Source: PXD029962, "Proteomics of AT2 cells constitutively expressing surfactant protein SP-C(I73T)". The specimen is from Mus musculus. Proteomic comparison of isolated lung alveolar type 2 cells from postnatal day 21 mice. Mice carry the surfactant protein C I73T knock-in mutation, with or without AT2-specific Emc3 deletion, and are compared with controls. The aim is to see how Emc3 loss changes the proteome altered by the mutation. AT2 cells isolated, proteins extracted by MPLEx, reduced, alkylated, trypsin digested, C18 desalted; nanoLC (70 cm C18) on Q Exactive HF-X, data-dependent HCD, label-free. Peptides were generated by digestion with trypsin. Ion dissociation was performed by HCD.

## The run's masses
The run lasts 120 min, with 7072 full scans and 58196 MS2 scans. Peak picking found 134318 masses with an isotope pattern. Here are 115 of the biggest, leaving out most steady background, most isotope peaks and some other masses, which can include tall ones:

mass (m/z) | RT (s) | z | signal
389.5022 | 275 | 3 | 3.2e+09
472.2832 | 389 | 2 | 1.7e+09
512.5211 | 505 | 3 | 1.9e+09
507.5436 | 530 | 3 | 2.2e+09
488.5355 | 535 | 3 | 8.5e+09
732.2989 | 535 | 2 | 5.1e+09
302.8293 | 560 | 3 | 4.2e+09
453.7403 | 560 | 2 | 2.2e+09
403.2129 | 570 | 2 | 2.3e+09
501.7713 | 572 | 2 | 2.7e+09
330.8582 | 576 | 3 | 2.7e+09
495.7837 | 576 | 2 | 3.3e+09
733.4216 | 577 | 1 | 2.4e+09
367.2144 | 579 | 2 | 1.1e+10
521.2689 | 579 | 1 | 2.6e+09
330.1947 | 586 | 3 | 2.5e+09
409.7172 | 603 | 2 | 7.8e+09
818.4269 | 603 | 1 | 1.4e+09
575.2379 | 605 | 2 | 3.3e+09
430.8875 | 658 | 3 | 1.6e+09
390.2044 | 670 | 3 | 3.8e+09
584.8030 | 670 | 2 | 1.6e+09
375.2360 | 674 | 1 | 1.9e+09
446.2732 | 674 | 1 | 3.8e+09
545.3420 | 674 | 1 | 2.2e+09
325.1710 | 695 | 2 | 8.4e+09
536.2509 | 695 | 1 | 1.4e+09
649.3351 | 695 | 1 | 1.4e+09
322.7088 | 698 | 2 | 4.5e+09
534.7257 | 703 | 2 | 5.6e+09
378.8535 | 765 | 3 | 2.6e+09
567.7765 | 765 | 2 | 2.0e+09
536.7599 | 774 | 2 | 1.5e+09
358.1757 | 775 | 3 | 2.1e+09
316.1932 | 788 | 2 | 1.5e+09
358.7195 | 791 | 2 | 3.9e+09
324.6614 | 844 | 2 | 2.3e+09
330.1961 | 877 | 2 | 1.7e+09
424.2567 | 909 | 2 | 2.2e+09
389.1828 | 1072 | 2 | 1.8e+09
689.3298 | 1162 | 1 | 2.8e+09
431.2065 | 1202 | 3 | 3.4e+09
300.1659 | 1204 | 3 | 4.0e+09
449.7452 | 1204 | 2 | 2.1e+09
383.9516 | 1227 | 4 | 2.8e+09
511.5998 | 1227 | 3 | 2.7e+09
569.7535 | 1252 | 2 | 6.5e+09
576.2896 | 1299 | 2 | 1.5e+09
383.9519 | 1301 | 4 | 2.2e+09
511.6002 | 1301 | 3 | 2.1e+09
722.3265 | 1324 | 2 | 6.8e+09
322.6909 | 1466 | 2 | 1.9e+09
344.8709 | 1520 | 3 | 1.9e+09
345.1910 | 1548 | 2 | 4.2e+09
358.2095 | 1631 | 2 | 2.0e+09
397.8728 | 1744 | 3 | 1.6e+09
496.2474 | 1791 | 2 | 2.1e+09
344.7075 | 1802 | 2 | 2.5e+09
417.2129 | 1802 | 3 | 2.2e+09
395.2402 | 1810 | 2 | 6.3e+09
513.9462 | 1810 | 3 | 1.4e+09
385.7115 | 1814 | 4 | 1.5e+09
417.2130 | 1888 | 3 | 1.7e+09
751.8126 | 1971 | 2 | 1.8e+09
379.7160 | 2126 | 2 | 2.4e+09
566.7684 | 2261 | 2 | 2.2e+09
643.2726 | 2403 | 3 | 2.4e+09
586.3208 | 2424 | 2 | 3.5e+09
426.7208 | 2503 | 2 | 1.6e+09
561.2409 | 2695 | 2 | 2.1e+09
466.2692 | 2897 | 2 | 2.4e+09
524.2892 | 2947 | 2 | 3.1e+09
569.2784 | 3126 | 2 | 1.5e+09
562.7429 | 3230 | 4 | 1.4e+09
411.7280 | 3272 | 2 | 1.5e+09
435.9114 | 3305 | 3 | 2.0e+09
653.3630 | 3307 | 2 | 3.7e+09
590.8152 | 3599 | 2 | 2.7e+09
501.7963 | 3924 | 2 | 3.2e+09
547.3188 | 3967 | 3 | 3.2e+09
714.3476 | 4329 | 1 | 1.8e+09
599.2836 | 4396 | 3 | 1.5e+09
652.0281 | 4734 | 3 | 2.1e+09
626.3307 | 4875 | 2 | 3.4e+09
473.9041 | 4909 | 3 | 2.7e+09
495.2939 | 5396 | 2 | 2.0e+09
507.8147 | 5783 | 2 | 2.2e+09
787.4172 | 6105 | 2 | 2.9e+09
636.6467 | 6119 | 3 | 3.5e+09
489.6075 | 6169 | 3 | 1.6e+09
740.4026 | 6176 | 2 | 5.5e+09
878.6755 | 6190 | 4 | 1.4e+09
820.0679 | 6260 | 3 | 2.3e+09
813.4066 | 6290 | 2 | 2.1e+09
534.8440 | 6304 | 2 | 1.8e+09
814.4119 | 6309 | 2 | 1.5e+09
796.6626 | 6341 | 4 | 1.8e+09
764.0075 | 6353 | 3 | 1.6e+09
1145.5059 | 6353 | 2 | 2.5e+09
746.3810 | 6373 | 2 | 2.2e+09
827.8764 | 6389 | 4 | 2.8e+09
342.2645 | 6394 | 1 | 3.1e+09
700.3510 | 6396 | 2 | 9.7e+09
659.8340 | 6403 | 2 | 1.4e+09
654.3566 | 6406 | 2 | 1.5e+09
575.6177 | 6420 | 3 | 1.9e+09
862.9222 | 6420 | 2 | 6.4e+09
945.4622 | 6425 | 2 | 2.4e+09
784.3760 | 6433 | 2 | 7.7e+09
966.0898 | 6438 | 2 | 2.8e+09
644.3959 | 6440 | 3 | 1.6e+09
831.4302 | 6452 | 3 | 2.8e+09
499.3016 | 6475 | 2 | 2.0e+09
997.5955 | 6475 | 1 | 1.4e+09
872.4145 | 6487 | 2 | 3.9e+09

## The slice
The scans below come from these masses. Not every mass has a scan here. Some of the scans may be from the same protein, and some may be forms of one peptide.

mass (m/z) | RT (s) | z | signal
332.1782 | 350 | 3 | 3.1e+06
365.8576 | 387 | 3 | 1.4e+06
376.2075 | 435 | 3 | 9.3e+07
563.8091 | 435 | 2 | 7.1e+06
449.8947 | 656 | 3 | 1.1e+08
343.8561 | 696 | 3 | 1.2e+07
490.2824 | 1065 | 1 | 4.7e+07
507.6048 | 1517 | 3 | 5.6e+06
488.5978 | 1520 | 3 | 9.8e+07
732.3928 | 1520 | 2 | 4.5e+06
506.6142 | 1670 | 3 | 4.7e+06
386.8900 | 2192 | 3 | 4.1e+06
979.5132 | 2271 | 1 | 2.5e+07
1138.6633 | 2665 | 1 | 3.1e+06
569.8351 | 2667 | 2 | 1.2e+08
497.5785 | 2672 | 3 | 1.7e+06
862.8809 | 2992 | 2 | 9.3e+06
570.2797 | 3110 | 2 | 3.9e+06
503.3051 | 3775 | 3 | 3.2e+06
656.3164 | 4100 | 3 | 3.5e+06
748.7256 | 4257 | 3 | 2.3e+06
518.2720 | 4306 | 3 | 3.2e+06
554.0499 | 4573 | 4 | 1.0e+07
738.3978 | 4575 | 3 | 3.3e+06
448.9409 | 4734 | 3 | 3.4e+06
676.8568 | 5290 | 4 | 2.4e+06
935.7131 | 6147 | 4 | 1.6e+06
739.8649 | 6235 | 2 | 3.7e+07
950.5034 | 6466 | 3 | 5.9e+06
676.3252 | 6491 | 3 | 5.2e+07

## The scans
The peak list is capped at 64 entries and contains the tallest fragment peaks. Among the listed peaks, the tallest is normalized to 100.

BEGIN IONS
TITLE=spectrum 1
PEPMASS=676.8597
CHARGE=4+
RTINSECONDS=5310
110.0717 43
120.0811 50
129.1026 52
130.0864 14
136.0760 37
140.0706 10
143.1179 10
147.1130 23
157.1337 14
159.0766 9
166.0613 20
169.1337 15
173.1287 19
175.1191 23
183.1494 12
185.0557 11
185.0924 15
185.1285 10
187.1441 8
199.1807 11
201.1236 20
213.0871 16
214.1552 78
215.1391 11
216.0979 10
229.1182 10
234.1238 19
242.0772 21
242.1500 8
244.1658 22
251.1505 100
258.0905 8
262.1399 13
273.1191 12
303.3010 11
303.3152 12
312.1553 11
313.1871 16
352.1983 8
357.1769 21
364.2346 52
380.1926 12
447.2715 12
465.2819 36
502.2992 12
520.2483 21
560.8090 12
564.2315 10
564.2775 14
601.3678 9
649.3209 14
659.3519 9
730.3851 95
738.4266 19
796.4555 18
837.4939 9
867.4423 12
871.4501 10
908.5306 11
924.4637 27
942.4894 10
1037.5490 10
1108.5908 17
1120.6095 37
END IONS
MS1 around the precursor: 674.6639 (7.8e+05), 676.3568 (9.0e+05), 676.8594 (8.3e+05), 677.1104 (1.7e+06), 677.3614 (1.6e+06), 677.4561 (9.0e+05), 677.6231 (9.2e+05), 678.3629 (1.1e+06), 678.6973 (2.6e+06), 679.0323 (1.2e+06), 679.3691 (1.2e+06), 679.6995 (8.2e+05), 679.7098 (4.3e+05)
Best hit: [+57.0215]-ALDLDPSKTNVSGGAIALGHPLGGSGSR (0.30)
Labelled peaks: 110.0717 [immonium H]; 175.1191 [y1]; 214.1552 [a2]; 242.1500 [b2]; 273.1191 [int. SGGA]; 313.1871 [int. PSK]; 357.1769 [b3]; 520.2483 [y6]; 730.3851 [y8]; 867.4423 [y9]; 924.4637 [y10]; 1037.5490 [y11]; 1108.5908 [y12]

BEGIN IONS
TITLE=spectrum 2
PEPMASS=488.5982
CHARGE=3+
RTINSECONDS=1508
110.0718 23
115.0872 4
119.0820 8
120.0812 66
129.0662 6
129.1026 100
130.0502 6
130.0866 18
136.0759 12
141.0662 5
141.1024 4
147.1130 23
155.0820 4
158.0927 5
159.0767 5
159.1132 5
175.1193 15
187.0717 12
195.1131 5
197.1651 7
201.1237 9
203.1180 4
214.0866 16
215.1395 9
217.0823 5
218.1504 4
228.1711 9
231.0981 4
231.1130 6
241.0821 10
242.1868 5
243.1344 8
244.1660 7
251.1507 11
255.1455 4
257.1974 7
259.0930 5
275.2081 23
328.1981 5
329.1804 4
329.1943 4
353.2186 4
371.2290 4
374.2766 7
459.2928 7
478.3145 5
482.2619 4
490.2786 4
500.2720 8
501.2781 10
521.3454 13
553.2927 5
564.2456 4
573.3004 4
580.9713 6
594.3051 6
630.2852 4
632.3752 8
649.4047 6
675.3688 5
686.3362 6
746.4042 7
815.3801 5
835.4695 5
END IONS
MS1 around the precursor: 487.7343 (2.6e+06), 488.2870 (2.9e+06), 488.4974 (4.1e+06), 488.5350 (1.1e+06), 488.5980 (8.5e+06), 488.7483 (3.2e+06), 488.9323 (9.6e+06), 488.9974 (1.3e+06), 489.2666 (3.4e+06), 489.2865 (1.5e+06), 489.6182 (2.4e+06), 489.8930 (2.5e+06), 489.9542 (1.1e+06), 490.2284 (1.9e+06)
Best hit: KLEEEGEQFVKK (0.99)
Labelled peaks: 120.0812 [immonium F]; 129.1026 [y1-H2O]; 130.0866 [y1-NH3]; 147.1130 [y1]; 242.1868 [b2]; 257.1974 [y2-H2O]; 275.2081 [y2]; 353.2186 [b3-H2O]; 371.2290 [b3]; 374.2766 [y3]; 482.2619 [b4-H2O]; 500.2720 [b4]; 521.3454 [y4]; 632.3752 [y5-NH3]; 649.4047 [y5]; 686.3362 [b6]; 815.3801 [b7]; 835.4695 [y7]
Likely also present: LHKVIEASEIQAK (3+, m/z 489.29): 218.1504 [y2]; 251.1507 [b2]; 459.2928 [y4]; 478.3145 [b4]; 675.3688 [y6]; 746.4042 [y7]

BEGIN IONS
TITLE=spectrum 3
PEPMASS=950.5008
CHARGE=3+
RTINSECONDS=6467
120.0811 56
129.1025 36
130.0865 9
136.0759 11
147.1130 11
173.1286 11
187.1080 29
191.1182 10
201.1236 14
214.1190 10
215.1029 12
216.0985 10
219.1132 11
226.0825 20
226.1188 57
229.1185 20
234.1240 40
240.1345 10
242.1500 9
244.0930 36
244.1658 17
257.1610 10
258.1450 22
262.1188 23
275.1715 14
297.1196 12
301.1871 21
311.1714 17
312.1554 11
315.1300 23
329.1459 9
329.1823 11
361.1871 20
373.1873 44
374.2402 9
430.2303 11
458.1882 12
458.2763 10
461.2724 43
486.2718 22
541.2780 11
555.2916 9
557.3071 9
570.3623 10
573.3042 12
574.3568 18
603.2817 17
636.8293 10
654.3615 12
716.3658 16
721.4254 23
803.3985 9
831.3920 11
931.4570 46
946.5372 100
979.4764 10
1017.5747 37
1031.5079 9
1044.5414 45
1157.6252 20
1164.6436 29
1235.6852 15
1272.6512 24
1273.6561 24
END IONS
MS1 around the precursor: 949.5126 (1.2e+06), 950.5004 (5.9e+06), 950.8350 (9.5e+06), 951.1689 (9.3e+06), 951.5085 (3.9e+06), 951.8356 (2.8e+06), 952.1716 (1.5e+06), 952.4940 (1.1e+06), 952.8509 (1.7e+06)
Best hit: AGLSLKDMDLIDVNEAFAPQFLSVQK (0.99)
Labelled peaks: 120.0811 [immonium F]; 129.1025 [y1-H2O]; 130.0865 [y1-NH3]; 147.1130 [y1]; 173.1286 [int. LS-CO]; 187.1080 [int. SV]; 191.1182 [int. AF-CO]; 201.1236 [int. LS]; 214.1190 [int. VN]; 215.1029 [int. DV]; 216.0985 [int. NE-CO]; 219.1132 [int. AF]; 226.0825 [int. NE-H2O]; 226.1188 [int. PQ]; 229.1185 [int. DL]; 242.1500 [b3]; 244.0930 [int. NE]; 257.1610 [y2-H2O]; 258.1450 [y2-NH3]; 275.1715 [y2]; 297.1196 [int. NEA-H2O]; 301.1871 [a4]; 311.1714 [b4-H2O]; 315.1300 [int. NEA]; 329.1459 [int. DVN]; 329.1823 [b4]; 373.1873 [int. PQF]; 374.2402 [y3]; 458.1882 [int. DVNE]; 461.2724 [y4]; 486.2718 [int. PQFL]; 570.3623 [b6]; 573.3042 [int. PQFLS]; 574.3568 [y5]; 636.8293 [b12++]; 721.4254 [y6]; 931.4570 [b9]; 946.5372 [y8]; 1017.5747 [y9]; 1044.5414 [b10]; 1157.6252 [b11]; 1164.6436 [y10]; 1235.6852 [y11]; 1272.6512 [b12]; 1273.6561 [b12 13C]

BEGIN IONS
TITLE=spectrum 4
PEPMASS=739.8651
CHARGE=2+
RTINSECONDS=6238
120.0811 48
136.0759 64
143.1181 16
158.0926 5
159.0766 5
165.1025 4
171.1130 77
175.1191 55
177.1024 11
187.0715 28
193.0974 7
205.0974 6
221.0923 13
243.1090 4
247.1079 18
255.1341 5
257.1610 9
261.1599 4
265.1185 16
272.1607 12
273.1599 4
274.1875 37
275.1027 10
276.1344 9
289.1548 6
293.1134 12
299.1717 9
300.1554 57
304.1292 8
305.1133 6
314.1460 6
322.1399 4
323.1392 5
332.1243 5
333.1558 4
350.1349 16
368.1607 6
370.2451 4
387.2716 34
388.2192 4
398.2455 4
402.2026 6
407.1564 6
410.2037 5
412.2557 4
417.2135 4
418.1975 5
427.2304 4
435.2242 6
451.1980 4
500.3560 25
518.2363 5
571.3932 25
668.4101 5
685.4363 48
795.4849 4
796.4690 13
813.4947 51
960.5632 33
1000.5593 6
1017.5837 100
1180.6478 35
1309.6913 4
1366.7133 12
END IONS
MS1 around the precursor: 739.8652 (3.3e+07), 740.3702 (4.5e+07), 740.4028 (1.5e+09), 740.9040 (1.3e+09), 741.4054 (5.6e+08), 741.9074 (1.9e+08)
Best hit: no peptide assigned
A peptide near this m/z would explain some peaks: LGEYGFQNAILVR (2+, m/z 740.40): 171.1130 [b2]; 175.1191 [y1]; 274.1875 [y2]; 300.1554 [b3]; 387.2716 [y3]; 500.3560 [y4]; 571.3932 [y5]; 685.4363 [y6]; 813.4947 [y7]; 960.5632 [y8]; 1017.5837 [y9]; 1180.6478 [y10]; 1309.6913 [y11]; 1366.7133 [y12]

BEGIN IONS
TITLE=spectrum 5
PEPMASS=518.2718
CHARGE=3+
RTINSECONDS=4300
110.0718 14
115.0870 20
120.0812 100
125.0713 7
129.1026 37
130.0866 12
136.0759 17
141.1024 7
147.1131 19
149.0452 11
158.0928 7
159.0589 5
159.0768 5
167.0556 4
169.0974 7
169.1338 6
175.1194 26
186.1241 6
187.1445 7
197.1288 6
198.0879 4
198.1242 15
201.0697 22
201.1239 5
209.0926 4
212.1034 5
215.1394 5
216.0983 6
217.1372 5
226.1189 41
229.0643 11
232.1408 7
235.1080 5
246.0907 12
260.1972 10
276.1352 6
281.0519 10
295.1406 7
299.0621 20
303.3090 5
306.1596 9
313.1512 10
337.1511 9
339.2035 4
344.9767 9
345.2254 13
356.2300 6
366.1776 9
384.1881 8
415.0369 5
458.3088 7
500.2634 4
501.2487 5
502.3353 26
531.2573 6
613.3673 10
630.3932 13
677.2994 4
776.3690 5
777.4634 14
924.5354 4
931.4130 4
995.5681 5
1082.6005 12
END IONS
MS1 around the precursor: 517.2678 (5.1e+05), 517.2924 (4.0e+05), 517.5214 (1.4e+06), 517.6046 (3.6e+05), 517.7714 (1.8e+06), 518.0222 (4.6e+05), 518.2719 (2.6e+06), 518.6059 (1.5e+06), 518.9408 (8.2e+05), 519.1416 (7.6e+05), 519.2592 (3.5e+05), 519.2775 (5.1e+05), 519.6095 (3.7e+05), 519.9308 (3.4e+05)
Best hit: MNPQSAFFQGK[+57.0215]LK (0.75)
Labelled peaks: 120.0812 [immonium F]; 129.1026 [y1-H2O]; 130.0866 [y1-NH3]; 147.1131 [y1]; 229.0643 [b2-NH3]; 246.0907 [b2]; 260.1972 [y2]; 295.1406 [int. PQS-H2O]; 313.1512 [int. PQS]; 356.2300 [int. GK[+57.0215]L]; 384.1881 [int. PQSA]; 502.3353 [y4]; 531.2573 [int. PQSAF]; 613.3673 [y5-NH3]; 630.3932 [y5]; 777.4634 [y6]; 924.5354 [y7]; 995.5681 [y8]; 1082.6005 [y9]

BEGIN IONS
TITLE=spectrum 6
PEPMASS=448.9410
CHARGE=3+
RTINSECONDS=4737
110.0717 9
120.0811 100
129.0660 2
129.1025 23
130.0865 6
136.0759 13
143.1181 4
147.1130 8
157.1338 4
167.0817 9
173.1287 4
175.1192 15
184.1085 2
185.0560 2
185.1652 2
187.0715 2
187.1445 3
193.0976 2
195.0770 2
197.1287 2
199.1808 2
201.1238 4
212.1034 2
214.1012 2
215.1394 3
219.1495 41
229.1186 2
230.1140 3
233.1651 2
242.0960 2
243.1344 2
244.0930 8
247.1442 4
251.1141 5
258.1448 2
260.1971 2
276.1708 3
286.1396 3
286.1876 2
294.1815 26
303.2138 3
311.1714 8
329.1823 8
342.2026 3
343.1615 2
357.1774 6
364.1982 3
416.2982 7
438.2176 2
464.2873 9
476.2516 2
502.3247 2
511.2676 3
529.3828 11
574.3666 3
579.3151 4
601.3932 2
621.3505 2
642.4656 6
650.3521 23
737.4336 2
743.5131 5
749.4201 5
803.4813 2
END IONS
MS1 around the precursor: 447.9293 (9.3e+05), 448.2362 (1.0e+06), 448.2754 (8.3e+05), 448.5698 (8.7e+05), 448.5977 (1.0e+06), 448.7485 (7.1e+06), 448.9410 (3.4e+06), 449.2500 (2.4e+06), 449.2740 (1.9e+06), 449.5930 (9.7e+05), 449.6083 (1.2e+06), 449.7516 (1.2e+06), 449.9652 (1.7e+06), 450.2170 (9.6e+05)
Best hit: QMLTQTLLLKR (0.90)
Labelled peaks: 175.1192 [y1]; 242.0960 [b2-H2O]; 286.1876 [y2-NH3]; 303.2138 [y2]; 416.2982 [y3]; 529.3828 [y4]; 642.4656 [y5]; 743.5131 [y6]
Likely also present: FVADGIFK (2+, m/z 448.75): 147.1130 [y1]; 247.1442 [b2]; 294.1815 [y2]; 464.2873 [y4]; 579.3151 [y5]; 650.3521 [y6]; 749.4201 [y7]

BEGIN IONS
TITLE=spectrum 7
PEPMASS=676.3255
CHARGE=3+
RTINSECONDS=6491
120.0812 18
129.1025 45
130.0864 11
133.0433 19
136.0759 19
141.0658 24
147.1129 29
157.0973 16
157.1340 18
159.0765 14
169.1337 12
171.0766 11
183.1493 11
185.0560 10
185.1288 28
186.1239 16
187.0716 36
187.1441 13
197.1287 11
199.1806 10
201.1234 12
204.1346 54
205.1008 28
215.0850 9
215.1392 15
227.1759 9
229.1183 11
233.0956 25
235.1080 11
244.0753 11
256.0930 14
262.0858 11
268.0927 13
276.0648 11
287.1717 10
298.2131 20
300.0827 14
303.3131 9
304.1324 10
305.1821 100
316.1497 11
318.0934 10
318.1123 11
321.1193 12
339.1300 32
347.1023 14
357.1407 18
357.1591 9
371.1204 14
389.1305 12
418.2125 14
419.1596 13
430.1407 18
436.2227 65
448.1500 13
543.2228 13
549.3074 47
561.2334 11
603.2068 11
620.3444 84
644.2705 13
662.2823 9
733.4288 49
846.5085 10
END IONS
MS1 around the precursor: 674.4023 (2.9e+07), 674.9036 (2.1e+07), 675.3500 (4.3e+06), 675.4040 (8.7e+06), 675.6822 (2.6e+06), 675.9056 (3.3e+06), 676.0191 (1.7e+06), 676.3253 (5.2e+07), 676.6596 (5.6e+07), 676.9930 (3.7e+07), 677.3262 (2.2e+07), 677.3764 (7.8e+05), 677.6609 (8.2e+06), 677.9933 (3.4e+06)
Best hit: ADC[+57.0215]TITMADSDLLALMTGK (0.99)
Labelled peaks: 129.1025 [y1-H2O]; 130.0864 [y1-NH3]; 133.0433 [immonium C(cam)]; 147.1129 [y1]; 157.1340 [int. LA-CO]; 159.0765 [a2]; 185.1288 [int. LA]; 186.1239 [y2-H2O]; 187.0716 [b2]; 187.1441 [int. TI-CO]; 197.1287 [int. TI-H2O]; 199.1806 [int. LL-CO]; 201.1234 [int. DL-CO]; 204.1346 [y2]; 205.1008 [int. TM-CO]; 215.0850 [int. TM-H2O]; 215.1392 [int. TI]; 227.1759 [int. LL]; 229.1183 [int. DL]; 233.0956 [int. TM]; 244.0753 [int. C[+57.0215]T-H2O]; 262.0858 [int. C[+57.0215]T]; 276.0648 [int. DC[+57.0215]]; 287.1717 [y3-H2O]; 298.2131 [int. LLA]; 300.0827 [int. DSD-H2O]; 304.1324 [int. TMA]; 305.1821 [y3]; 316.1497 [int. SDL]; 318.0934 [int. DSD]; 318.1123 [int. MAD]; 347.1023 [b3]; 389.1305 [int. ADSD]; 418.2125 [y4-H2O]; 419.1596 [int. TMAD]; 430.1407 [b4-H2O]; 436.2227 [y4]; 448.1500 [b4]; 543.2228 [b5-H2O]; 549.3074 [y5]; 561.2334 [b5]; 620.3444 [y6]; 644.2705 [b6-H2O]; 662.2823 [b6]; 733.4288 [y7]; 846.5085 [y8]

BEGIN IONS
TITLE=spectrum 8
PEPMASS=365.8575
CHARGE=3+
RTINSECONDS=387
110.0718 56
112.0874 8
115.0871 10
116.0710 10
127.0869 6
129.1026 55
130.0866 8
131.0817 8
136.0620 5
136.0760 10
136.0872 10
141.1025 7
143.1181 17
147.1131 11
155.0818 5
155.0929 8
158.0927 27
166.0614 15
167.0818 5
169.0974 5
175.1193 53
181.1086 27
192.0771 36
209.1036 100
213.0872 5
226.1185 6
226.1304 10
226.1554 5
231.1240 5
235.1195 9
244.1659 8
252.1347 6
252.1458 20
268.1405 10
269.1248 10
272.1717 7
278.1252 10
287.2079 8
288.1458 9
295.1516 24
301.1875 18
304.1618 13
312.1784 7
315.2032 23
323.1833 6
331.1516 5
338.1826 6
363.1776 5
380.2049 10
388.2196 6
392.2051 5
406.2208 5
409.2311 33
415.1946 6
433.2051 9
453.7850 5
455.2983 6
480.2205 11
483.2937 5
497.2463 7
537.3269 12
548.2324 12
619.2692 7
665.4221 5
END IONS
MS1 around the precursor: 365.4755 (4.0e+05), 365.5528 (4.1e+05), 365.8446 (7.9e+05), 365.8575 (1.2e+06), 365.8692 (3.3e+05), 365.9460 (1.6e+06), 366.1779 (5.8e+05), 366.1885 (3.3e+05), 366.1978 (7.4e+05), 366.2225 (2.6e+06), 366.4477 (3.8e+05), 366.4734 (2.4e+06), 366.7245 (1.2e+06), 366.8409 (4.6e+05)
Best hit: QRPDPNSGPK (0.90)
Labelled peaks: 112.0874 [immonium R-NH3]; 129.1026 [y1-H2O]; 130.0866 [y1-NH3]; 147.1131 [y1]; 226.1554 [y2-H2O]; 244.1659 [y2]; 268.1405 [b2-NH3]; 301.1875 [y3]; 388.2196 [y4]; 480.2205 [b4-NH3]; 497.2463 [b4]
Likely also present: KHGGPADEER (3+, m/z 365.84): 175.1193 [y1]; 304.1618 [y2]; 323.1833 [b3]; 380.2049 [b4]; 433.2051 [y3]; 548.2324 [y4]; 619.2692 [y5]

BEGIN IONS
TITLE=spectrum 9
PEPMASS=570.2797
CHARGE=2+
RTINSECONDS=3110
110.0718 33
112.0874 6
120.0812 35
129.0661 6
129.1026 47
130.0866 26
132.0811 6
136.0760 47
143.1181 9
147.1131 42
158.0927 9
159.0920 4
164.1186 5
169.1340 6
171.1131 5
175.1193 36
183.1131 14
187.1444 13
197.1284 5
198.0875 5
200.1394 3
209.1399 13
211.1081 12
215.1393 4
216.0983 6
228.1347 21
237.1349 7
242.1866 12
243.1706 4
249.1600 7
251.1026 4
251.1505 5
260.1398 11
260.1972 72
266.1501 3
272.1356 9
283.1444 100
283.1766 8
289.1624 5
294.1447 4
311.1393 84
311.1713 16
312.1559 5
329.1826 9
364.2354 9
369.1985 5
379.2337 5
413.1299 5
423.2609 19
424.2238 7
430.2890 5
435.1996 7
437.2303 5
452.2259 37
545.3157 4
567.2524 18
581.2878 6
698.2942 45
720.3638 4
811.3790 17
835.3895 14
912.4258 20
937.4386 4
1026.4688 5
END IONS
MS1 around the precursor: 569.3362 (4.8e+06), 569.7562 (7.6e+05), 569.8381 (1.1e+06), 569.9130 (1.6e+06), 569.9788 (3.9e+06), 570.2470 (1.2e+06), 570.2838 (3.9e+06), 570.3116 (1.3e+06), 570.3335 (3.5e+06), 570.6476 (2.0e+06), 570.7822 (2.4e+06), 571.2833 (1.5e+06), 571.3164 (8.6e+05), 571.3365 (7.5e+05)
Best hit: LNTIMDYNR (0.99)
Labelled peaks: 112.0874 [immonium R-NH3]; 136.0760 [immonium Y]; 158.0927 [y1-NH3]; 175.1193 [y1]; 200.1394 [a2]; 211.1081 [b2-NH3]; 228.1347 [b2]; 272.1356 [y2-NH3]; 289.1624 [y2]; 311.1713 [b3-H2O]; 312.1559 [b3-NH3]; 329.1826 [b3]; 435.1996 [y3-NH3]; 452.2259 [y3]; 567.2524 [y4]; 698.2942 [y5]; 811.3790 [y6]; 912.4258 [y7]; 1026.4688 [y8]

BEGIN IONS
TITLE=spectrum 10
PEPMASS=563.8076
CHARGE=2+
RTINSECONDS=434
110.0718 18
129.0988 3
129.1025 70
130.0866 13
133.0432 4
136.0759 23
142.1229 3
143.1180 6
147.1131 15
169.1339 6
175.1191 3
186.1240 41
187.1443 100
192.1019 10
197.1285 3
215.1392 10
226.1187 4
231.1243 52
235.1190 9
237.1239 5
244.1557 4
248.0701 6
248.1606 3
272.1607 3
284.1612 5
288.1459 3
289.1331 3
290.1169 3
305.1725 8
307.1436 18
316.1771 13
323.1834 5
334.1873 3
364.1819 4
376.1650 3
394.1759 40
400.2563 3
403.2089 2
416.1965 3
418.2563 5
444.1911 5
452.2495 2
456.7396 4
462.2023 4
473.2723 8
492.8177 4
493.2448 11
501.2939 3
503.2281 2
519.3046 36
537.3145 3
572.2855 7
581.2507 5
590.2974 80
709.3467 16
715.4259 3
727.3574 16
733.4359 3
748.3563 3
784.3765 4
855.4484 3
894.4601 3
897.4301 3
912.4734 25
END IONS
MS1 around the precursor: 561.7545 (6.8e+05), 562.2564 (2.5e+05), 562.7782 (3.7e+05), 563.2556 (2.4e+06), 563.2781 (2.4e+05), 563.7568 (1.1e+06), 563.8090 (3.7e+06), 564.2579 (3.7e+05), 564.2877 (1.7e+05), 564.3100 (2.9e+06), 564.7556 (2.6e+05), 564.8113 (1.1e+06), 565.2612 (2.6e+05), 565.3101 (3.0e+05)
Best hit: TLGKHPVSC[+57.0215]K (0.99)
Labelled peaks: 110.0718 [immonium H]; 129.1025 [y1-H2O]; 130.0866 [y1-NH3]; 133.0432 [immonium C(cam)]; 147.1131 [y1]; 186.1240 [int. GK]; 187.1443 [a2]; 197.1285 [b2-H2O]; 215.1392 [b2]; 235.1190 [int. HP]; 248.0701 [int. SC[+57.0215]]; 272.1607 [b3]; 284.1612 [int. PVS]; 289.1331 [y2-H2O]; 290.1169 [y2-NH3]; 307.1436 [y2]; 323.1834 [int. GKH]; 334.1873 [int. HPV]; 364.1819 [y6++]; 376.1650 [y3-H2O]; 394.1759 [y3]; 400.2563 [b4]; 444.1911 [int. PVSC[+57.0215]]; 456.7396 [y8++]; 493.2448 [y4]; 519.3046 [b5-H2O]; 537.3145 [b5]; 572.2855 [y5-H2O]; 590.2974 [y5]; 709.3467 [y6-H2O]; 715.4259 [b7-H2O]; 727.3574 [y6]; 733.4359 [b7]; 855.4484 [y7]; 894.4601 [y8-H2O]; 912.4734 [y8]

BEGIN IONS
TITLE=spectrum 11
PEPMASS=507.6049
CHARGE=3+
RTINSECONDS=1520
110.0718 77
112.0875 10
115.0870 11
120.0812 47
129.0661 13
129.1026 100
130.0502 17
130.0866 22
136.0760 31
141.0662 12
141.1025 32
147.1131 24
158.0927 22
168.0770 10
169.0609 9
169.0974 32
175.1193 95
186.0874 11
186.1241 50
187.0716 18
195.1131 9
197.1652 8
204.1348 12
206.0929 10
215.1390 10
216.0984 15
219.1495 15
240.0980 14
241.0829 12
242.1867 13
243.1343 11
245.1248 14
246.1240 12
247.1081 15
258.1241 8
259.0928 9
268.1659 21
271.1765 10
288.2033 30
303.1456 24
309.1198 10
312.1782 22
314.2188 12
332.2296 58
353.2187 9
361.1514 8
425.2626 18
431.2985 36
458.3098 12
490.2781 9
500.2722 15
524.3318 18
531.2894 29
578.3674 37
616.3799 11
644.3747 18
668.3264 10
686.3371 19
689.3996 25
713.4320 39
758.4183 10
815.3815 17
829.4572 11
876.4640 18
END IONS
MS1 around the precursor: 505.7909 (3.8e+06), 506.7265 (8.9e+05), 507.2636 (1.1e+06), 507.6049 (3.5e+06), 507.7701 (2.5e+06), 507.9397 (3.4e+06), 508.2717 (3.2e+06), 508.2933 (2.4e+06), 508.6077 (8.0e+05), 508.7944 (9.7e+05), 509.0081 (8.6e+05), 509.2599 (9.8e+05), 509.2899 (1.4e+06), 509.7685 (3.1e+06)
Compared with scan 2, the neutral mass is about 57.02 Da heavier. The peaks in common include that scan's b2, b4, b6, b7 and y1. Moved by the same mass: that scan's y2 to 332.2296, y3 to 431.2985, y4 to 578.3674.
Best hit: KLEEEGEQFVK[+57.0215]K (0.70) or KLEEEGEQFVKK[+57.0215] (0.05)
Too few site-determining ions to place the modification firmly.
Labelled peaks for the leading candidate: 120.0812 [immonium F]; 129.1026 [y1-H2O]; 130.0866 [y1-NH3]; 147.1131 [y1]; 242.1867 [b2]; 314.2188 [y2-H2O]; 332.2296 [y2]; 353.2187 [b3-H2O]; 431.2985 [y3]; 500.2722 [b4]; 578.3674 [y4]; 668.3264 [b6-H2O]; 686.3371 [b6]; 689.3996 [y5-NH3]; 815.3815 [b7]

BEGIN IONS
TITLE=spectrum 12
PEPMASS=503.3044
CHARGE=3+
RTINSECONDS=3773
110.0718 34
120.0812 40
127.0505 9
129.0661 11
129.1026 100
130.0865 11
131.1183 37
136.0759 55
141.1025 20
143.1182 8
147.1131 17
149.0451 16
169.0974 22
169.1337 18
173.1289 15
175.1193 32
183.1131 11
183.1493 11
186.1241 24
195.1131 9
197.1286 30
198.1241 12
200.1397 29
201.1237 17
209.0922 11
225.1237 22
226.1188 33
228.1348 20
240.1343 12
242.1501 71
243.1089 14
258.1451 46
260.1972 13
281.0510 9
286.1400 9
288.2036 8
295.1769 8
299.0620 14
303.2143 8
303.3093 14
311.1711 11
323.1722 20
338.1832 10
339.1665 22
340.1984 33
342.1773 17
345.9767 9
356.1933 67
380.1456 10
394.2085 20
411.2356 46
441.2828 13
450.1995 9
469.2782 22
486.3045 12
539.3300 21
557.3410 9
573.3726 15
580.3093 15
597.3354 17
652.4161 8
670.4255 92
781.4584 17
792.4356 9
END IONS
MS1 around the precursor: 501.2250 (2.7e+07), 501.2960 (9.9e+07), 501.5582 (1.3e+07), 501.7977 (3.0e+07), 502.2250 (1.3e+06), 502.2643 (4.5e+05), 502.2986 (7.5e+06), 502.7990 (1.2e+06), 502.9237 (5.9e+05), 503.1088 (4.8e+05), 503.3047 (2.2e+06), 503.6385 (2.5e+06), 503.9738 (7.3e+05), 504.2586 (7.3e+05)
Best hit: LQNLQLQPGK[+57.0215]AKL (0.65) or LQNLQLQPGKAK[+57.0215]L (0.05)
Too few site-determining ions to place the modification firmly.
Labelled peaks for the leading candidate: 225.1237 [b2-NH3]; 242.1501 [b2]; 260.1972 [y2]; 338.1832 [b3-H2O]; 339.1665 [b3-NH3]; 340.1984 [int. PGK[+57.0215]]; 356.1933 [b3]; 411.2356 [int. PGK[+57.0215]A]; 441.2828 [a4]; 469.2782 [b4]; 539.3300 [int. PGK[+57.0215]AK]; 573.3726 [y5]; 580.3093 [b5-NH3]; 597.3354 [b5]; 670.4255 [y6]; 781.4584 [y7-NH3]

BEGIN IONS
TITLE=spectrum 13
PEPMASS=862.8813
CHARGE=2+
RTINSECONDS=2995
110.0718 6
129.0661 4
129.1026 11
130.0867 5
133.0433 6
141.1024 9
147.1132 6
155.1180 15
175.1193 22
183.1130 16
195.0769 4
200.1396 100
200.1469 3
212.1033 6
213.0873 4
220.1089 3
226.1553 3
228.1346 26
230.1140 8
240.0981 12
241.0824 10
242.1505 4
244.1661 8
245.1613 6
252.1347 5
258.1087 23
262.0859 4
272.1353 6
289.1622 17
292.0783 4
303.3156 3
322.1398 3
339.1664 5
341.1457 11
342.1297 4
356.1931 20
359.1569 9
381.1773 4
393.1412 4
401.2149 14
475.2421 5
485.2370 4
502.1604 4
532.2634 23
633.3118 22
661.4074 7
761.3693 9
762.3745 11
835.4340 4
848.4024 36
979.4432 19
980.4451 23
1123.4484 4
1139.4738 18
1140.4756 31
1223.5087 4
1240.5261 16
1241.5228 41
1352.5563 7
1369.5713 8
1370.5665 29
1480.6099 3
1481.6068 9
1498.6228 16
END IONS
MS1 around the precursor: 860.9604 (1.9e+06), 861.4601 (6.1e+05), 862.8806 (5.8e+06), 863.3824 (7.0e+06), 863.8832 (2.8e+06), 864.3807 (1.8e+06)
Best hit: NIQETC[+57.0215]MSQTGWNR (0.99)
Labelled peaks: 133.0433 [immonium C(cam)]; 175.1193 [y1]; 200.1396 [a2]; 212.1033 [int. QT-H2O]; 228.1346 [b2]; 230.1140 [int. QT]; 240.0981 [int. QE-H2O]; 242.1505 [int. IQ]; 258.1087 [int. QE]; 262.0859 [int. TC[+57.0215]]; 272.1353 [y2-NH3]; 289.1622 [y2]; 292.0783 [int. C[+57.0215]M]; 339.1664 [b3-NH3]; 341.1457 [int. QET-H2O]; 356.1931 [b3]; 359.1569 [int. QET]; 475.2421 [y3]; 485.2370 [b4]; 532.2634 [y4]; 633.3118 [y5]; 761.3693 [y6]; 848.4024 [y7]; 979.4432 [y8]; 1139.4738 [y9]; 1240.5261 [y10]; 1369.5713 [y11]; 1480.6099 [y12-NH3]

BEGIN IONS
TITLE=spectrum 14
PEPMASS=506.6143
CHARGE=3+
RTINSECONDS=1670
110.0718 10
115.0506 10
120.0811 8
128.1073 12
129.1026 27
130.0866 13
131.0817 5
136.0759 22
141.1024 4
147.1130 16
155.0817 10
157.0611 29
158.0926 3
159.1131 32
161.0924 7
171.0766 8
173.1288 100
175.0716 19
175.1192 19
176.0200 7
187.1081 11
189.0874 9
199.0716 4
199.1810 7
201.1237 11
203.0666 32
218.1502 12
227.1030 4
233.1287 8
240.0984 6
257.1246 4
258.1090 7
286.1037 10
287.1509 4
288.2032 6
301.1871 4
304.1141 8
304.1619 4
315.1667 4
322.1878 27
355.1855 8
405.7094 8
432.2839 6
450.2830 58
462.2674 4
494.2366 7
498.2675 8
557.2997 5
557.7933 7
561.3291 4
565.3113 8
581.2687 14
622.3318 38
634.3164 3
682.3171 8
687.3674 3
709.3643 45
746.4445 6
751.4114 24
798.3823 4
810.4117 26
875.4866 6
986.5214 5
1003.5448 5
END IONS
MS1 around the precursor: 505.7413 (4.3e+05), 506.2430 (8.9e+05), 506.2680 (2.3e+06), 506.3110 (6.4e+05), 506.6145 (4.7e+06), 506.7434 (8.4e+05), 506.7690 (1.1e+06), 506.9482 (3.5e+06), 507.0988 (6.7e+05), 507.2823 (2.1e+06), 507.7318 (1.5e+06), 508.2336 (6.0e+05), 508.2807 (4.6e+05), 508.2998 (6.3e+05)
Best hit: SISVQQEK[+57.0215]ETIAK (0.75)
Labelled peaks: 129.1026 [y1-H2O]; 130.0866 [y1-NH3]; 147.1130 [y1]; 173.1288 [a2]; 201.1237 [b2]; 218.1502 [y2]; 315.1667 [int. SVQ]; 432.2839 [y4]; 557.2997 [y9-H2O++]; 557.7933 [y9-NH3++]; 561.3291 [y5]; 746.4445 [y6]; 875.4866 [y7]; 986.5214 [y8-NH3]; 1003.5448 [y8]

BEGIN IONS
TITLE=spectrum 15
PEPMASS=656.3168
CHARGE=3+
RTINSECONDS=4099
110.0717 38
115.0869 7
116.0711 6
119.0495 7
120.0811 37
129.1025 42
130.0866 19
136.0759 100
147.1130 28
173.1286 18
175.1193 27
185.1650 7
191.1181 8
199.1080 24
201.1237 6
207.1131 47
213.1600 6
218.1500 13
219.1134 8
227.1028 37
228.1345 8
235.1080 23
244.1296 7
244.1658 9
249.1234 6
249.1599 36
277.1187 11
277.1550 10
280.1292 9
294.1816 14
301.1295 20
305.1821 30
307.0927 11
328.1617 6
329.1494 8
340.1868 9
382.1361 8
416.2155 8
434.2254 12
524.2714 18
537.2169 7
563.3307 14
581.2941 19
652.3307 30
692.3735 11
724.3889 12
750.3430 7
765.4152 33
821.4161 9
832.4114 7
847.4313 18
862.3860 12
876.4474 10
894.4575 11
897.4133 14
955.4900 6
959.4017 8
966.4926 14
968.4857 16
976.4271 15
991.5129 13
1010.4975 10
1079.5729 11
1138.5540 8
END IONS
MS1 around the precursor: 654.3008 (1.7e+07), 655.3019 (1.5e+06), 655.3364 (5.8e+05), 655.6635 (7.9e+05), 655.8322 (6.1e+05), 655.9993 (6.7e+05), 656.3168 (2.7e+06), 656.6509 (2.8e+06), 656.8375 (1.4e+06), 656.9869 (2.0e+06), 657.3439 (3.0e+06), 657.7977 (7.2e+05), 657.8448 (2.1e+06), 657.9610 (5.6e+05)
Best hit: YLYHGNNNPELAFESAK (0.99)
Labelled peaks: 110.0717 [immonium H]; 120.0811 [immonium F]; 129.1025 [y1-H2O]; 130.0866 [y1-NH3]; 136.0759 [immonium Y]; 147.1130 [y1]; 191.1181 [int. AF-CO]; 199.1080 [int. PE-CO]; 201.1237 [y2-NH3]; 218.1500 [y2]; 219.1134 [int. AF]; 227.1028 [int. PE]; 249.1234 [int. FE-CO]; 249.1599 [a2]; 277.1187 [int. FE]; 277.1550 [b2]; 301.1295 [int. YH]; 305.1821 [y3]; 340.1868 [int. PEL]; 416.2155 [y4-H2O]; 434.2254 [y4]; 581.2941 [y5]; 652.3307 [y6]; 765.4152 [y7]; 862.3860 [b7]; 876.4474 [y8-H2O]; 894.4575 [y8]; 959.4017 [b8-NH3]; 976.4271 [b8]; 991.5129 [y9]

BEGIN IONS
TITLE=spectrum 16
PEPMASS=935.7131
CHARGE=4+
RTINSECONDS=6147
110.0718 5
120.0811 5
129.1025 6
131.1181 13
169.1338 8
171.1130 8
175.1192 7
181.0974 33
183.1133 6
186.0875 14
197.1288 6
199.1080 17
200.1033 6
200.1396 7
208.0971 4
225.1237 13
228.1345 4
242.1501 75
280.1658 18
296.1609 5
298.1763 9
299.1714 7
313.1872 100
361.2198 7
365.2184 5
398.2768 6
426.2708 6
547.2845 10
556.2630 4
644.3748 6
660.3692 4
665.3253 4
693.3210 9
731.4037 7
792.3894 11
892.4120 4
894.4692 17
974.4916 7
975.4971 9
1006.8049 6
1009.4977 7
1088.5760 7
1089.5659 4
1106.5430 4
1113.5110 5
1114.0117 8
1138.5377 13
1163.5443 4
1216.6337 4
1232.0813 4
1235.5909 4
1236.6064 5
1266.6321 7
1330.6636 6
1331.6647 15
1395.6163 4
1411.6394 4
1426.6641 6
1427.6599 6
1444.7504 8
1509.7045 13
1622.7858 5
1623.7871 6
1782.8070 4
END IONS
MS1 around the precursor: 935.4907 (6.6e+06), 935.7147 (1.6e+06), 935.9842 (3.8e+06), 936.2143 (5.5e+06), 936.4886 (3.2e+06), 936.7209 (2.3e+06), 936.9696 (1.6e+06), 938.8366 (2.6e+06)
Best hit: IQALPTVPVTEEHVGSGLEC[+57.0215]PVC[+57.0215]KEDYALGESVR (0.90)
Labelled peaks: 110.0718 [immonium H]; 169.1338 [int. VP-CO]; 171.1130 [int. GL]; 175.1192 [y1]; 181.0974 [int. PT-H2O]; 197.1288 [int. VP]; 199.1080 [int. PT]; 200.1033 [int. QA]; 225.1237 [b2-NH3]; 242.1501 [b2]; 280.1658 [int. PTV-H2O]; 296.1609 [b3-NH3]; 298.1763 [int. PTV]; 313.1872 [b3]; 361.2198 [y3]; 398.2768 [a4]; 426.2708 [b4]; 547.2845 [y5]; 556.2630 [int. PVTEE]; 660.3692 [y6]; 693.3210 [int. PVTEEH]; 731.4037 [y7]; 894.4692 [y8]; 1009.4977 [y9]; 1113.5110 [y20++]; 1114.0117 [y20++ 13C]; 1138.5377 [y10]; 1266.6321 [y11]; 1426.6641 [y12]; 1427.6599 [y12 13C]; 1622.7858 [y14]; 1623.7871 [y14 13C]; 1782.8070 [y15]
Likely also present: ANLQIDQINTDLNLER (2+, m/z 935.49): 186.0875 [b2]; 299.1714 [b3]; 644.3748 [y5]; 974.4916 [y8]; 1330.6636 [y11]

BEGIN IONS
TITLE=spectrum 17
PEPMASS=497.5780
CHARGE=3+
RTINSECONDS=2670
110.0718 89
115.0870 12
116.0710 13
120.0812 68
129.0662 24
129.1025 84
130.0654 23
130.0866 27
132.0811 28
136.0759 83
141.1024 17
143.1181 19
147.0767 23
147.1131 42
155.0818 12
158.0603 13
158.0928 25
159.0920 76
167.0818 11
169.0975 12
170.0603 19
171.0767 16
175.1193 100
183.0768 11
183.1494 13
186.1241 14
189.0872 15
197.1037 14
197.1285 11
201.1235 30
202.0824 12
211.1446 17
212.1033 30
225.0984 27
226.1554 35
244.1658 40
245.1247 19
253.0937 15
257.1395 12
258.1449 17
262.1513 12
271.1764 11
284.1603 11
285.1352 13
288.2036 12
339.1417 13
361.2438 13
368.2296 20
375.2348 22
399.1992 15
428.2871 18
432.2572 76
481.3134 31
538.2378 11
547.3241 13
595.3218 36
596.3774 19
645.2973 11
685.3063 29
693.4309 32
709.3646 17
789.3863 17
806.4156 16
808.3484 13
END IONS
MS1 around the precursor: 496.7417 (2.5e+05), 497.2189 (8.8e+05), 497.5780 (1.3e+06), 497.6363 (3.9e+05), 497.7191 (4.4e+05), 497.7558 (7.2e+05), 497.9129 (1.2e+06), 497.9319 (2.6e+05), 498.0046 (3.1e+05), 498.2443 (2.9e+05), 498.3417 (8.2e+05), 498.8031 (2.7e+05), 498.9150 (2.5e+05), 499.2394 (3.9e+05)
Best hit: AQSHNFPNYGLSR (0.99)
Labelled peaks: 110.0718 [immonium H]; 120.0812 [immonium F]; 136.0759 [immonium Y]; 158.0928 [y1-NH3]; 175.1193 [y1]; 183.0768 [b2-NH3]; 245.1247 [y2-NH3]; 258.1449 [int. GLS]; 262.1513 [y2]; 339.1417 [int. SHN]; 375.2348 [y3]; 432.2572 [y4]; 538.2378 [b5]; 595.3218 [y5]; 685.3063 [b6]; 709.3646 [y6]; 789.3863 [y7-NH3]; 806.4156 [y7]

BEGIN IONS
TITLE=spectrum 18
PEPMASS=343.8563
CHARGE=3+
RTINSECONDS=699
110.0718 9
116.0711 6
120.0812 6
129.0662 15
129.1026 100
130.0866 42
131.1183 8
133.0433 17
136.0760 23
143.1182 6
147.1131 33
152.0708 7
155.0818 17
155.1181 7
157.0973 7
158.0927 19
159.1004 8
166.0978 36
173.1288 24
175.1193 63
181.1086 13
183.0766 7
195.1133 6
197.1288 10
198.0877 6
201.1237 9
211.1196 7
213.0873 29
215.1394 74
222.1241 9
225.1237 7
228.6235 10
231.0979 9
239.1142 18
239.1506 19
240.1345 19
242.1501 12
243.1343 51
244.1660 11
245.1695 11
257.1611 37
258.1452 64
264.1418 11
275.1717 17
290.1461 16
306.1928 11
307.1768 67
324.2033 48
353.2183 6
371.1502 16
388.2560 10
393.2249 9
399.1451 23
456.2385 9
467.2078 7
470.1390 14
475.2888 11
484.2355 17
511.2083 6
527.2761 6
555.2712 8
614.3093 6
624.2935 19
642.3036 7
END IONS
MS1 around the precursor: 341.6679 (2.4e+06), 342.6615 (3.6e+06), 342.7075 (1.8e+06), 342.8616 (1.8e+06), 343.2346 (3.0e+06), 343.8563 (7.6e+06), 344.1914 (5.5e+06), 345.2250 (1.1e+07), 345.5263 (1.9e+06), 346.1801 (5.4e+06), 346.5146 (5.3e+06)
Best hit: VSAEPVATQK (0.60)
Labelled peaks: 129.1026 [y1-H2O]; 130.0866 [y1-NH3]; 147.1131 [y1]; 240.1345 [b3-H2O]; 257.1611 [y2-H2O]; 258.1452 [b3]; 275.1717 [y2]; 484.2355 [b5]

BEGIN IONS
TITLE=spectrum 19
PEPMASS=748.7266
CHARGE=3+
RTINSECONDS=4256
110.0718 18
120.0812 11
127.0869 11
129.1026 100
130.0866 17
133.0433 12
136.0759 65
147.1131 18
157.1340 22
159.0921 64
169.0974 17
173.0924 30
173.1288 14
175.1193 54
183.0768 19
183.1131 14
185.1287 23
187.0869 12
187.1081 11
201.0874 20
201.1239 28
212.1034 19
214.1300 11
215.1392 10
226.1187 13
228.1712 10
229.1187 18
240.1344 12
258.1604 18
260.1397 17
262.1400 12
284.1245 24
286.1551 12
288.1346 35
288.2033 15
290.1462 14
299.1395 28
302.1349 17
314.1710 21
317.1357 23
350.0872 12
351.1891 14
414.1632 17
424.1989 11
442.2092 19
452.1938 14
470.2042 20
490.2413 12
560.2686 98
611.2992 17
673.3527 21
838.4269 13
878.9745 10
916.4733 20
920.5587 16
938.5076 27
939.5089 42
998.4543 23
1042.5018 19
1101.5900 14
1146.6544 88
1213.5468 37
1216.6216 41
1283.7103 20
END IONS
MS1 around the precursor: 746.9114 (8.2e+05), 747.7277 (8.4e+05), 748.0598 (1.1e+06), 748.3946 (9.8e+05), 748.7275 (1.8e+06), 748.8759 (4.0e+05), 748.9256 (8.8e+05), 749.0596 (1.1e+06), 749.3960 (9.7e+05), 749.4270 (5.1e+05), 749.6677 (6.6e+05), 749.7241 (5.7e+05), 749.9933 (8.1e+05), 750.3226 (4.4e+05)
Best hit: EATWVVDVKN[+0.9840]GKGSVLPNSDK (0.98)
Labelled peaks: 129.1026 [y1-H2O]; 130.0866 [y1-NH3]; 147.1131 [y1]; 159.0921 [immonium W]; 173.0924 [a2]; 183.0768 [b2-H2O]; 201.0874 [b2]; 262.1400 [y2]; 284.1245 [b3-H2O]; 302.1349 [b3]; 314.1710 [int. VVD]; 414.1632 [int. PNSD]; 470.2042 [b4-H2O]; 560.2686 [y5]; 673.3527 [y6]; 878.9745 [y17++]; 916.4733 [y9]; 1101.5900 [y11]; 1216.6216 [y12]

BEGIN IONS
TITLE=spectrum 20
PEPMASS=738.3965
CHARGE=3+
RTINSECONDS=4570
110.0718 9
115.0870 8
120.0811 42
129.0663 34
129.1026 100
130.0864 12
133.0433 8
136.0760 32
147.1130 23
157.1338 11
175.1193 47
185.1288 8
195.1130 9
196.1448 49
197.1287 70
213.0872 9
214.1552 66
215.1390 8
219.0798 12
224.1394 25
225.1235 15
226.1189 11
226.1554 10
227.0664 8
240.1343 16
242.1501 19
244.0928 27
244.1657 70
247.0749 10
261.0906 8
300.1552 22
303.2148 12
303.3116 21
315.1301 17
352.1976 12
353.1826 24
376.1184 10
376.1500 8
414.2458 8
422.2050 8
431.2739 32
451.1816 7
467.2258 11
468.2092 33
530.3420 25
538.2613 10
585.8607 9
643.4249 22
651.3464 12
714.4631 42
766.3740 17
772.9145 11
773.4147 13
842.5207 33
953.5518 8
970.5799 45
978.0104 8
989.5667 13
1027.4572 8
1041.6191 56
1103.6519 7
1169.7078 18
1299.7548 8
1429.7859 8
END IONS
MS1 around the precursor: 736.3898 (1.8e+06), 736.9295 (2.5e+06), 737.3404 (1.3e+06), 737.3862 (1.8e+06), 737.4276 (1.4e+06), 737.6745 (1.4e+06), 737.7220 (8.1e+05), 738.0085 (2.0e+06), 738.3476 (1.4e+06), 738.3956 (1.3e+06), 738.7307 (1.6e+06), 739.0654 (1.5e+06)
Best hit: QIQDAIDMEKAQQALVQKR (0.99)
Labelled peaks: 157.1338 [int. AI-CO]; 175.1193 [y1]; 185.1288 [int. AI]; 214.1552 [a2]; 219.0798 [int. DM-CO]; 224.1394 [b2-H2O]; 225.1235 [b2-NH3]; 242.1501 [b2]; 244.0928 [int. QD]; 247.0749 [int. DM]; 261.0906 [int. ME]; 300.1552 [int. DAI]; 303.2148 [y2]; 315.1301 [int. QDA]; 352.1976 [b3-H2O]; 353.1826 [b3-NH3]; 376.1184 [int. DME]; 414.2458 [y3-NH3]; 431.2739 [y3]; 467.2258 [b4-H2O]; 468.2092 [b4-NH3]; 530.3420 [y4]; 538.2613 [b5-H2O]; 643.4249 [y5]; 651.3464 [b6-H2O]; 714.4631 [y6]; 766.3740 [b7-H2O]; 772.9145 [y13++]; 773.4147 [y13++ 13C]; 842.5207 [y7]; 953.5518 [y8-NH3]; 970.5799 [y8]; 978.0104 [y17-NH3++]; 1041.6191 [y9]; 1169.7078 [y10]; 1429.7859 [y12]

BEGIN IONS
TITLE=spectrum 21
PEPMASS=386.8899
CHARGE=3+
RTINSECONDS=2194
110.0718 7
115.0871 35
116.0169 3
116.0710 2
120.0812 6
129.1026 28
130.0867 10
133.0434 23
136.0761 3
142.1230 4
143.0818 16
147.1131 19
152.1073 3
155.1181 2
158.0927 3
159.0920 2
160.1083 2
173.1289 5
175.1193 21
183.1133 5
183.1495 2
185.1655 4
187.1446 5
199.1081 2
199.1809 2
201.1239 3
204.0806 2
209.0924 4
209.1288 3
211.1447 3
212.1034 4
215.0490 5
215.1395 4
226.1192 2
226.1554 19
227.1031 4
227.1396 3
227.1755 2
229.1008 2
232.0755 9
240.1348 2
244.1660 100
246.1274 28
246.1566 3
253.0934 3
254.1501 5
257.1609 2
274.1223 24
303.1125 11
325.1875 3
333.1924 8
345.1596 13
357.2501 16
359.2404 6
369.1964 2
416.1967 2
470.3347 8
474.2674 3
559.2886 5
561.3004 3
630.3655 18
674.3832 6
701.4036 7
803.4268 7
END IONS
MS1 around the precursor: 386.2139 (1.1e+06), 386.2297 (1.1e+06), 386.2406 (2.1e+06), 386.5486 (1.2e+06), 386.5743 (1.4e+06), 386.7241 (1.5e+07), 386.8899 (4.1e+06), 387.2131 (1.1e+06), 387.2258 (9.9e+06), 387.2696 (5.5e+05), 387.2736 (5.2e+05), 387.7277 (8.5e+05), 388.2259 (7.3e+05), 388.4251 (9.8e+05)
Best hit: INKELSDLAR (0.90)
Labelled peaks: 158.0927 [y1-NH3]; 175.1193 [y1]; 246.1566 [y2]; 359.2404 [y3]; 474.2674 [y4]; 561.3004 [y5]; 674.3832 [y6]; 803.4268 [y7]
Likely also present: AAC[+57.0215]LLPK (2+, m/z 386.72): 143.0818 [b2]; 147.1131 [y1]; 244.1660 [y2]; 303.1125 [b3]; 357.2501 [y3]; 416.1967 [b4]; 470.3347 [y4]; 630.3655 [y5]; 701.4036 [y6]

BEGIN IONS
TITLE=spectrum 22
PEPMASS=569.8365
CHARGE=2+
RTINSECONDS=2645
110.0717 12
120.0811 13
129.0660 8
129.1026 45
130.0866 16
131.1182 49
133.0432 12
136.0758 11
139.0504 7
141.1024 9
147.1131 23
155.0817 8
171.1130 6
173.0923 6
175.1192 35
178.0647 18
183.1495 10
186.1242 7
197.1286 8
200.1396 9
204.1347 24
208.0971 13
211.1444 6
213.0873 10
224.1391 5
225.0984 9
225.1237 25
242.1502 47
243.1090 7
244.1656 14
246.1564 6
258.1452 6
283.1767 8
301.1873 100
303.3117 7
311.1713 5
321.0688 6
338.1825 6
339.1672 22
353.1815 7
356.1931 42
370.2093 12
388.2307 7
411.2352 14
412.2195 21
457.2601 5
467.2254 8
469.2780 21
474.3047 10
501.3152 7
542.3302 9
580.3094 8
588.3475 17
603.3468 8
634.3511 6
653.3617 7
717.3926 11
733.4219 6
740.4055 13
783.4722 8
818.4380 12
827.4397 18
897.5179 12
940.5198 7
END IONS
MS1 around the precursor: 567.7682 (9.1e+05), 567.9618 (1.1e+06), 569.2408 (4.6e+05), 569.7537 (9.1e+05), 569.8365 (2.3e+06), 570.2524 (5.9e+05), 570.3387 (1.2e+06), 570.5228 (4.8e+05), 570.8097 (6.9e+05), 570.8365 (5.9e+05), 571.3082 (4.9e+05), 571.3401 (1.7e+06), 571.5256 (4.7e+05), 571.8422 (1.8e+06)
Best hit: LQNLQLQPGK (0.98)
Labelled peaks: 129.1026 [y1-H2O]; 130.0866 [y1-NH3]; 147.1131 [y1]; 155.0817 [int. PG]; 186.1242 [y2-H2O]; 204.1347 [y2]; 224.1391 [b2-H2O]; 225.1237 [b2-NH3]; 242.1502 [b2]; 243.1090 [int. QN]; 283.1767 [y3-H2O]; 301.1873 [y3]; 338.1825 [b3-H2O]; 339.1672 [b3-NH3]; 356.1931 [b3]; 370.2093 [int. QLQ]; 411.2352 [y4-H2O]; 412.2195 [y4-NH3]; 469.2780 [b4]; 542.3302 [y5]; 580.3094 [b5-NH3]; 653.3617 [y6-NH3]; 783.4722 [y7]; 897.5179 [y8]

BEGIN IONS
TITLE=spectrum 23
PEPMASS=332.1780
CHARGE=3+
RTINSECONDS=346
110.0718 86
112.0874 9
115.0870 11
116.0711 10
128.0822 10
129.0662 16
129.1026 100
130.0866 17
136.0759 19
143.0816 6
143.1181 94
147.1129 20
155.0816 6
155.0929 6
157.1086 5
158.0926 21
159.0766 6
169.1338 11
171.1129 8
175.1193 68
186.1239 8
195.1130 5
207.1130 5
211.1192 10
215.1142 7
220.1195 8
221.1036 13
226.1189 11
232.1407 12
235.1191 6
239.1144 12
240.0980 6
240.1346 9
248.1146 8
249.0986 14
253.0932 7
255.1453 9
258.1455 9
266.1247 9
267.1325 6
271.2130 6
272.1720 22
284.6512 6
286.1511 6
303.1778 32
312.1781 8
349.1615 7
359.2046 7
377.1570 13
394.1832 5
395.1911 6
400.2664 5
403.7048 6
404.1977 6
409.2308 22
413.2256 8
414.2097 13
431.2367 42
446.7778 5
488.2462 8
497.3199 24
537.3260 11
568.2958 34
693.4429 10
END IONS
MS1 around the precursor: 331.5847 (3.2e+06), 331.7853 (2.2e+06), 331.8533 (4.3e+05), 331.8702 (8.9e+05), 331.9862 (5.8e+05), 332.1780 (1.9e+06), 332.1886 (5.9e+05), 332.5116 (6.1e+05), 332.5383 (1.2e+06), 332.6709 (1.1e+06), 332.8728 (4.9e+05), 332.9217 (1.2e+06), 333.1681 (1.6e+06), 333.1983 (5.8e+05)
Best hit: GLQQHQAGR (0.99)
Labelled peaks: 110.0718 [immonium H]; 112.0874 [immonium R-NH3]; 129.0662 [int. AG]; 143.1181 [a2]; 157.1086 [y1-H2O]; 158.0926 [y1-NH3]; 171.1129 [b2]; 175.1193 [y1]; 215.1142 [y2-NH3]; 232.1407 [y2]; 266.1247 [int. QH]; 284.6512 [y5++]; 286.1511 [y3-NH3]; 303.1778 [y3]; 394.1832 [int. QQH]; 404.1977 [y7-NH3++]; 413.2256 [y4-H2O]; 414.2097 [y4-NH3]; 431.2367 [y4]; 568.2958 [y5]

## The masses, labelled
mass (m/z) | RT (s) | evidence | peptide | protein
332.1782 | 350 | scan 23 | GLQQHQAGR | Mpv17
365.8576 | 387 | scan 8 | QRPDPNSGPK | Slc38a10
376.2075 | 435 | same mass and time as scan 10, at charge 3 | TLGKHPVSC[+57.0215]K | Hadh
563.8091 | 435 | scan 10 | TLGKHPVSC[+57.0215]K | Hadh
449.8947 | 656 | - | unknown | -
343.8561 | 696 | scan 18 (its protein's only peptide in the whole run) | VSAEPVATQK (uncertain) | Gm1070 protein (Q3UWW8), if the peptide is right (rests on one peptide)
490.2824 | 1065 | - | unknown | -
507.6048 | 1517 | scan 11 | KLEEEGEQFVK[+57.0215]K (uncertain) | Scp2, if the peptide is right
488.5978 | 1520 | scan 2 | KLEEEGEQFVKK | Scp2
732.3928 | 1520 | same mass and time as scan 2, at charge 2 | KLEEEGEQFVKK | Scp2
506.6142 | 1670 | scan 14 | SISVQQEK[+57.0215]ETIAK (uncertain) | Atp5pb, if the peptide is right
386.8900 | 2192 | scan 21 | INKELSDLAR | Ube2d3
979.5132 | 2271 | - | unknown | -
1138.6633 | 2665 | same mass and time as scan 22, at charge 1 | LQNLQLQPGK | Scp2
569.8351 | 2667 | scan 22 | LQNLQLQPGK | Scp2
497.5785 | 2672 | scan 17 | AQSHNFPNYGLSR | Hdhd3
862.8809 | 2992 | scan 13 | NIQETC[+57.0215]MSQTGWNR | G6pdx
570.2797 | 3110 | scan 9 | LNTIMDYNR | Abcc3
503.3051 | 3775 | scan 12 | LQNLQLQPGK[+57.0215]AKL (uncertain) | Scp2, if the peptide is right
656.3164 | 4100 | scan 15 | YLYHGNNNPELAFESAK | Nup205
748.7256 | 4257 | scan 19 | EATWVVDVKN[+0.9840]GKGSVLPNSDK | Scp2
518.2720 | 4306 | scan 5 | MNPQSAFFQGK[+57.0215]LK (uncertain) | Scp2, if the peptide is right
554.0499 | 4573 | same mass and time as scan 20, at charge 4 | QIQDAIDMEKAQQALVQKR | Atp5pb
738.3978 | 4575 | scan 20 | QIQDAIDMEKAQQALVQKR | Atp5pb
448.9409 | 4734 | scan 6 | QMLTQTLLLKR | Wdr19
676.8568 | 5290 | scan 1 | [+57.0215]-ALDLDPSKTNVSGGAIALGHPLGGSGSR (only a guess) | Acaa2, if the peptide is right
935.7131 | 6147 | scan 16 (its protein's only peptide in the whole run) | IQALPTVPVTEEHVGSGLEC[+57.0215]PVC[+57.0215]KEDYALGESVR | Rnf126 (rests on one peptide)
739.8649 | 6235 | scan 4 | unknown | -
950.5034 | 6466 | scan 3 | AGLSLKDMDLIDVNEAFAPQFLSVQK | Acaa2
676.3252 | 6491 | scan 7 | ADC[+57.0215]TITMADSDLLALMTGK | Scp2

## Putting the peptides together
- Scans 2, 7, 19 and 22: 4 peptides of Sterol carrier protein 2 (Scp2, P32020). These scans cover residues 443-454, 471-491, 493-511 and 535-544 of its 547 residues. Scans 5, 11 and 12 may belong here too.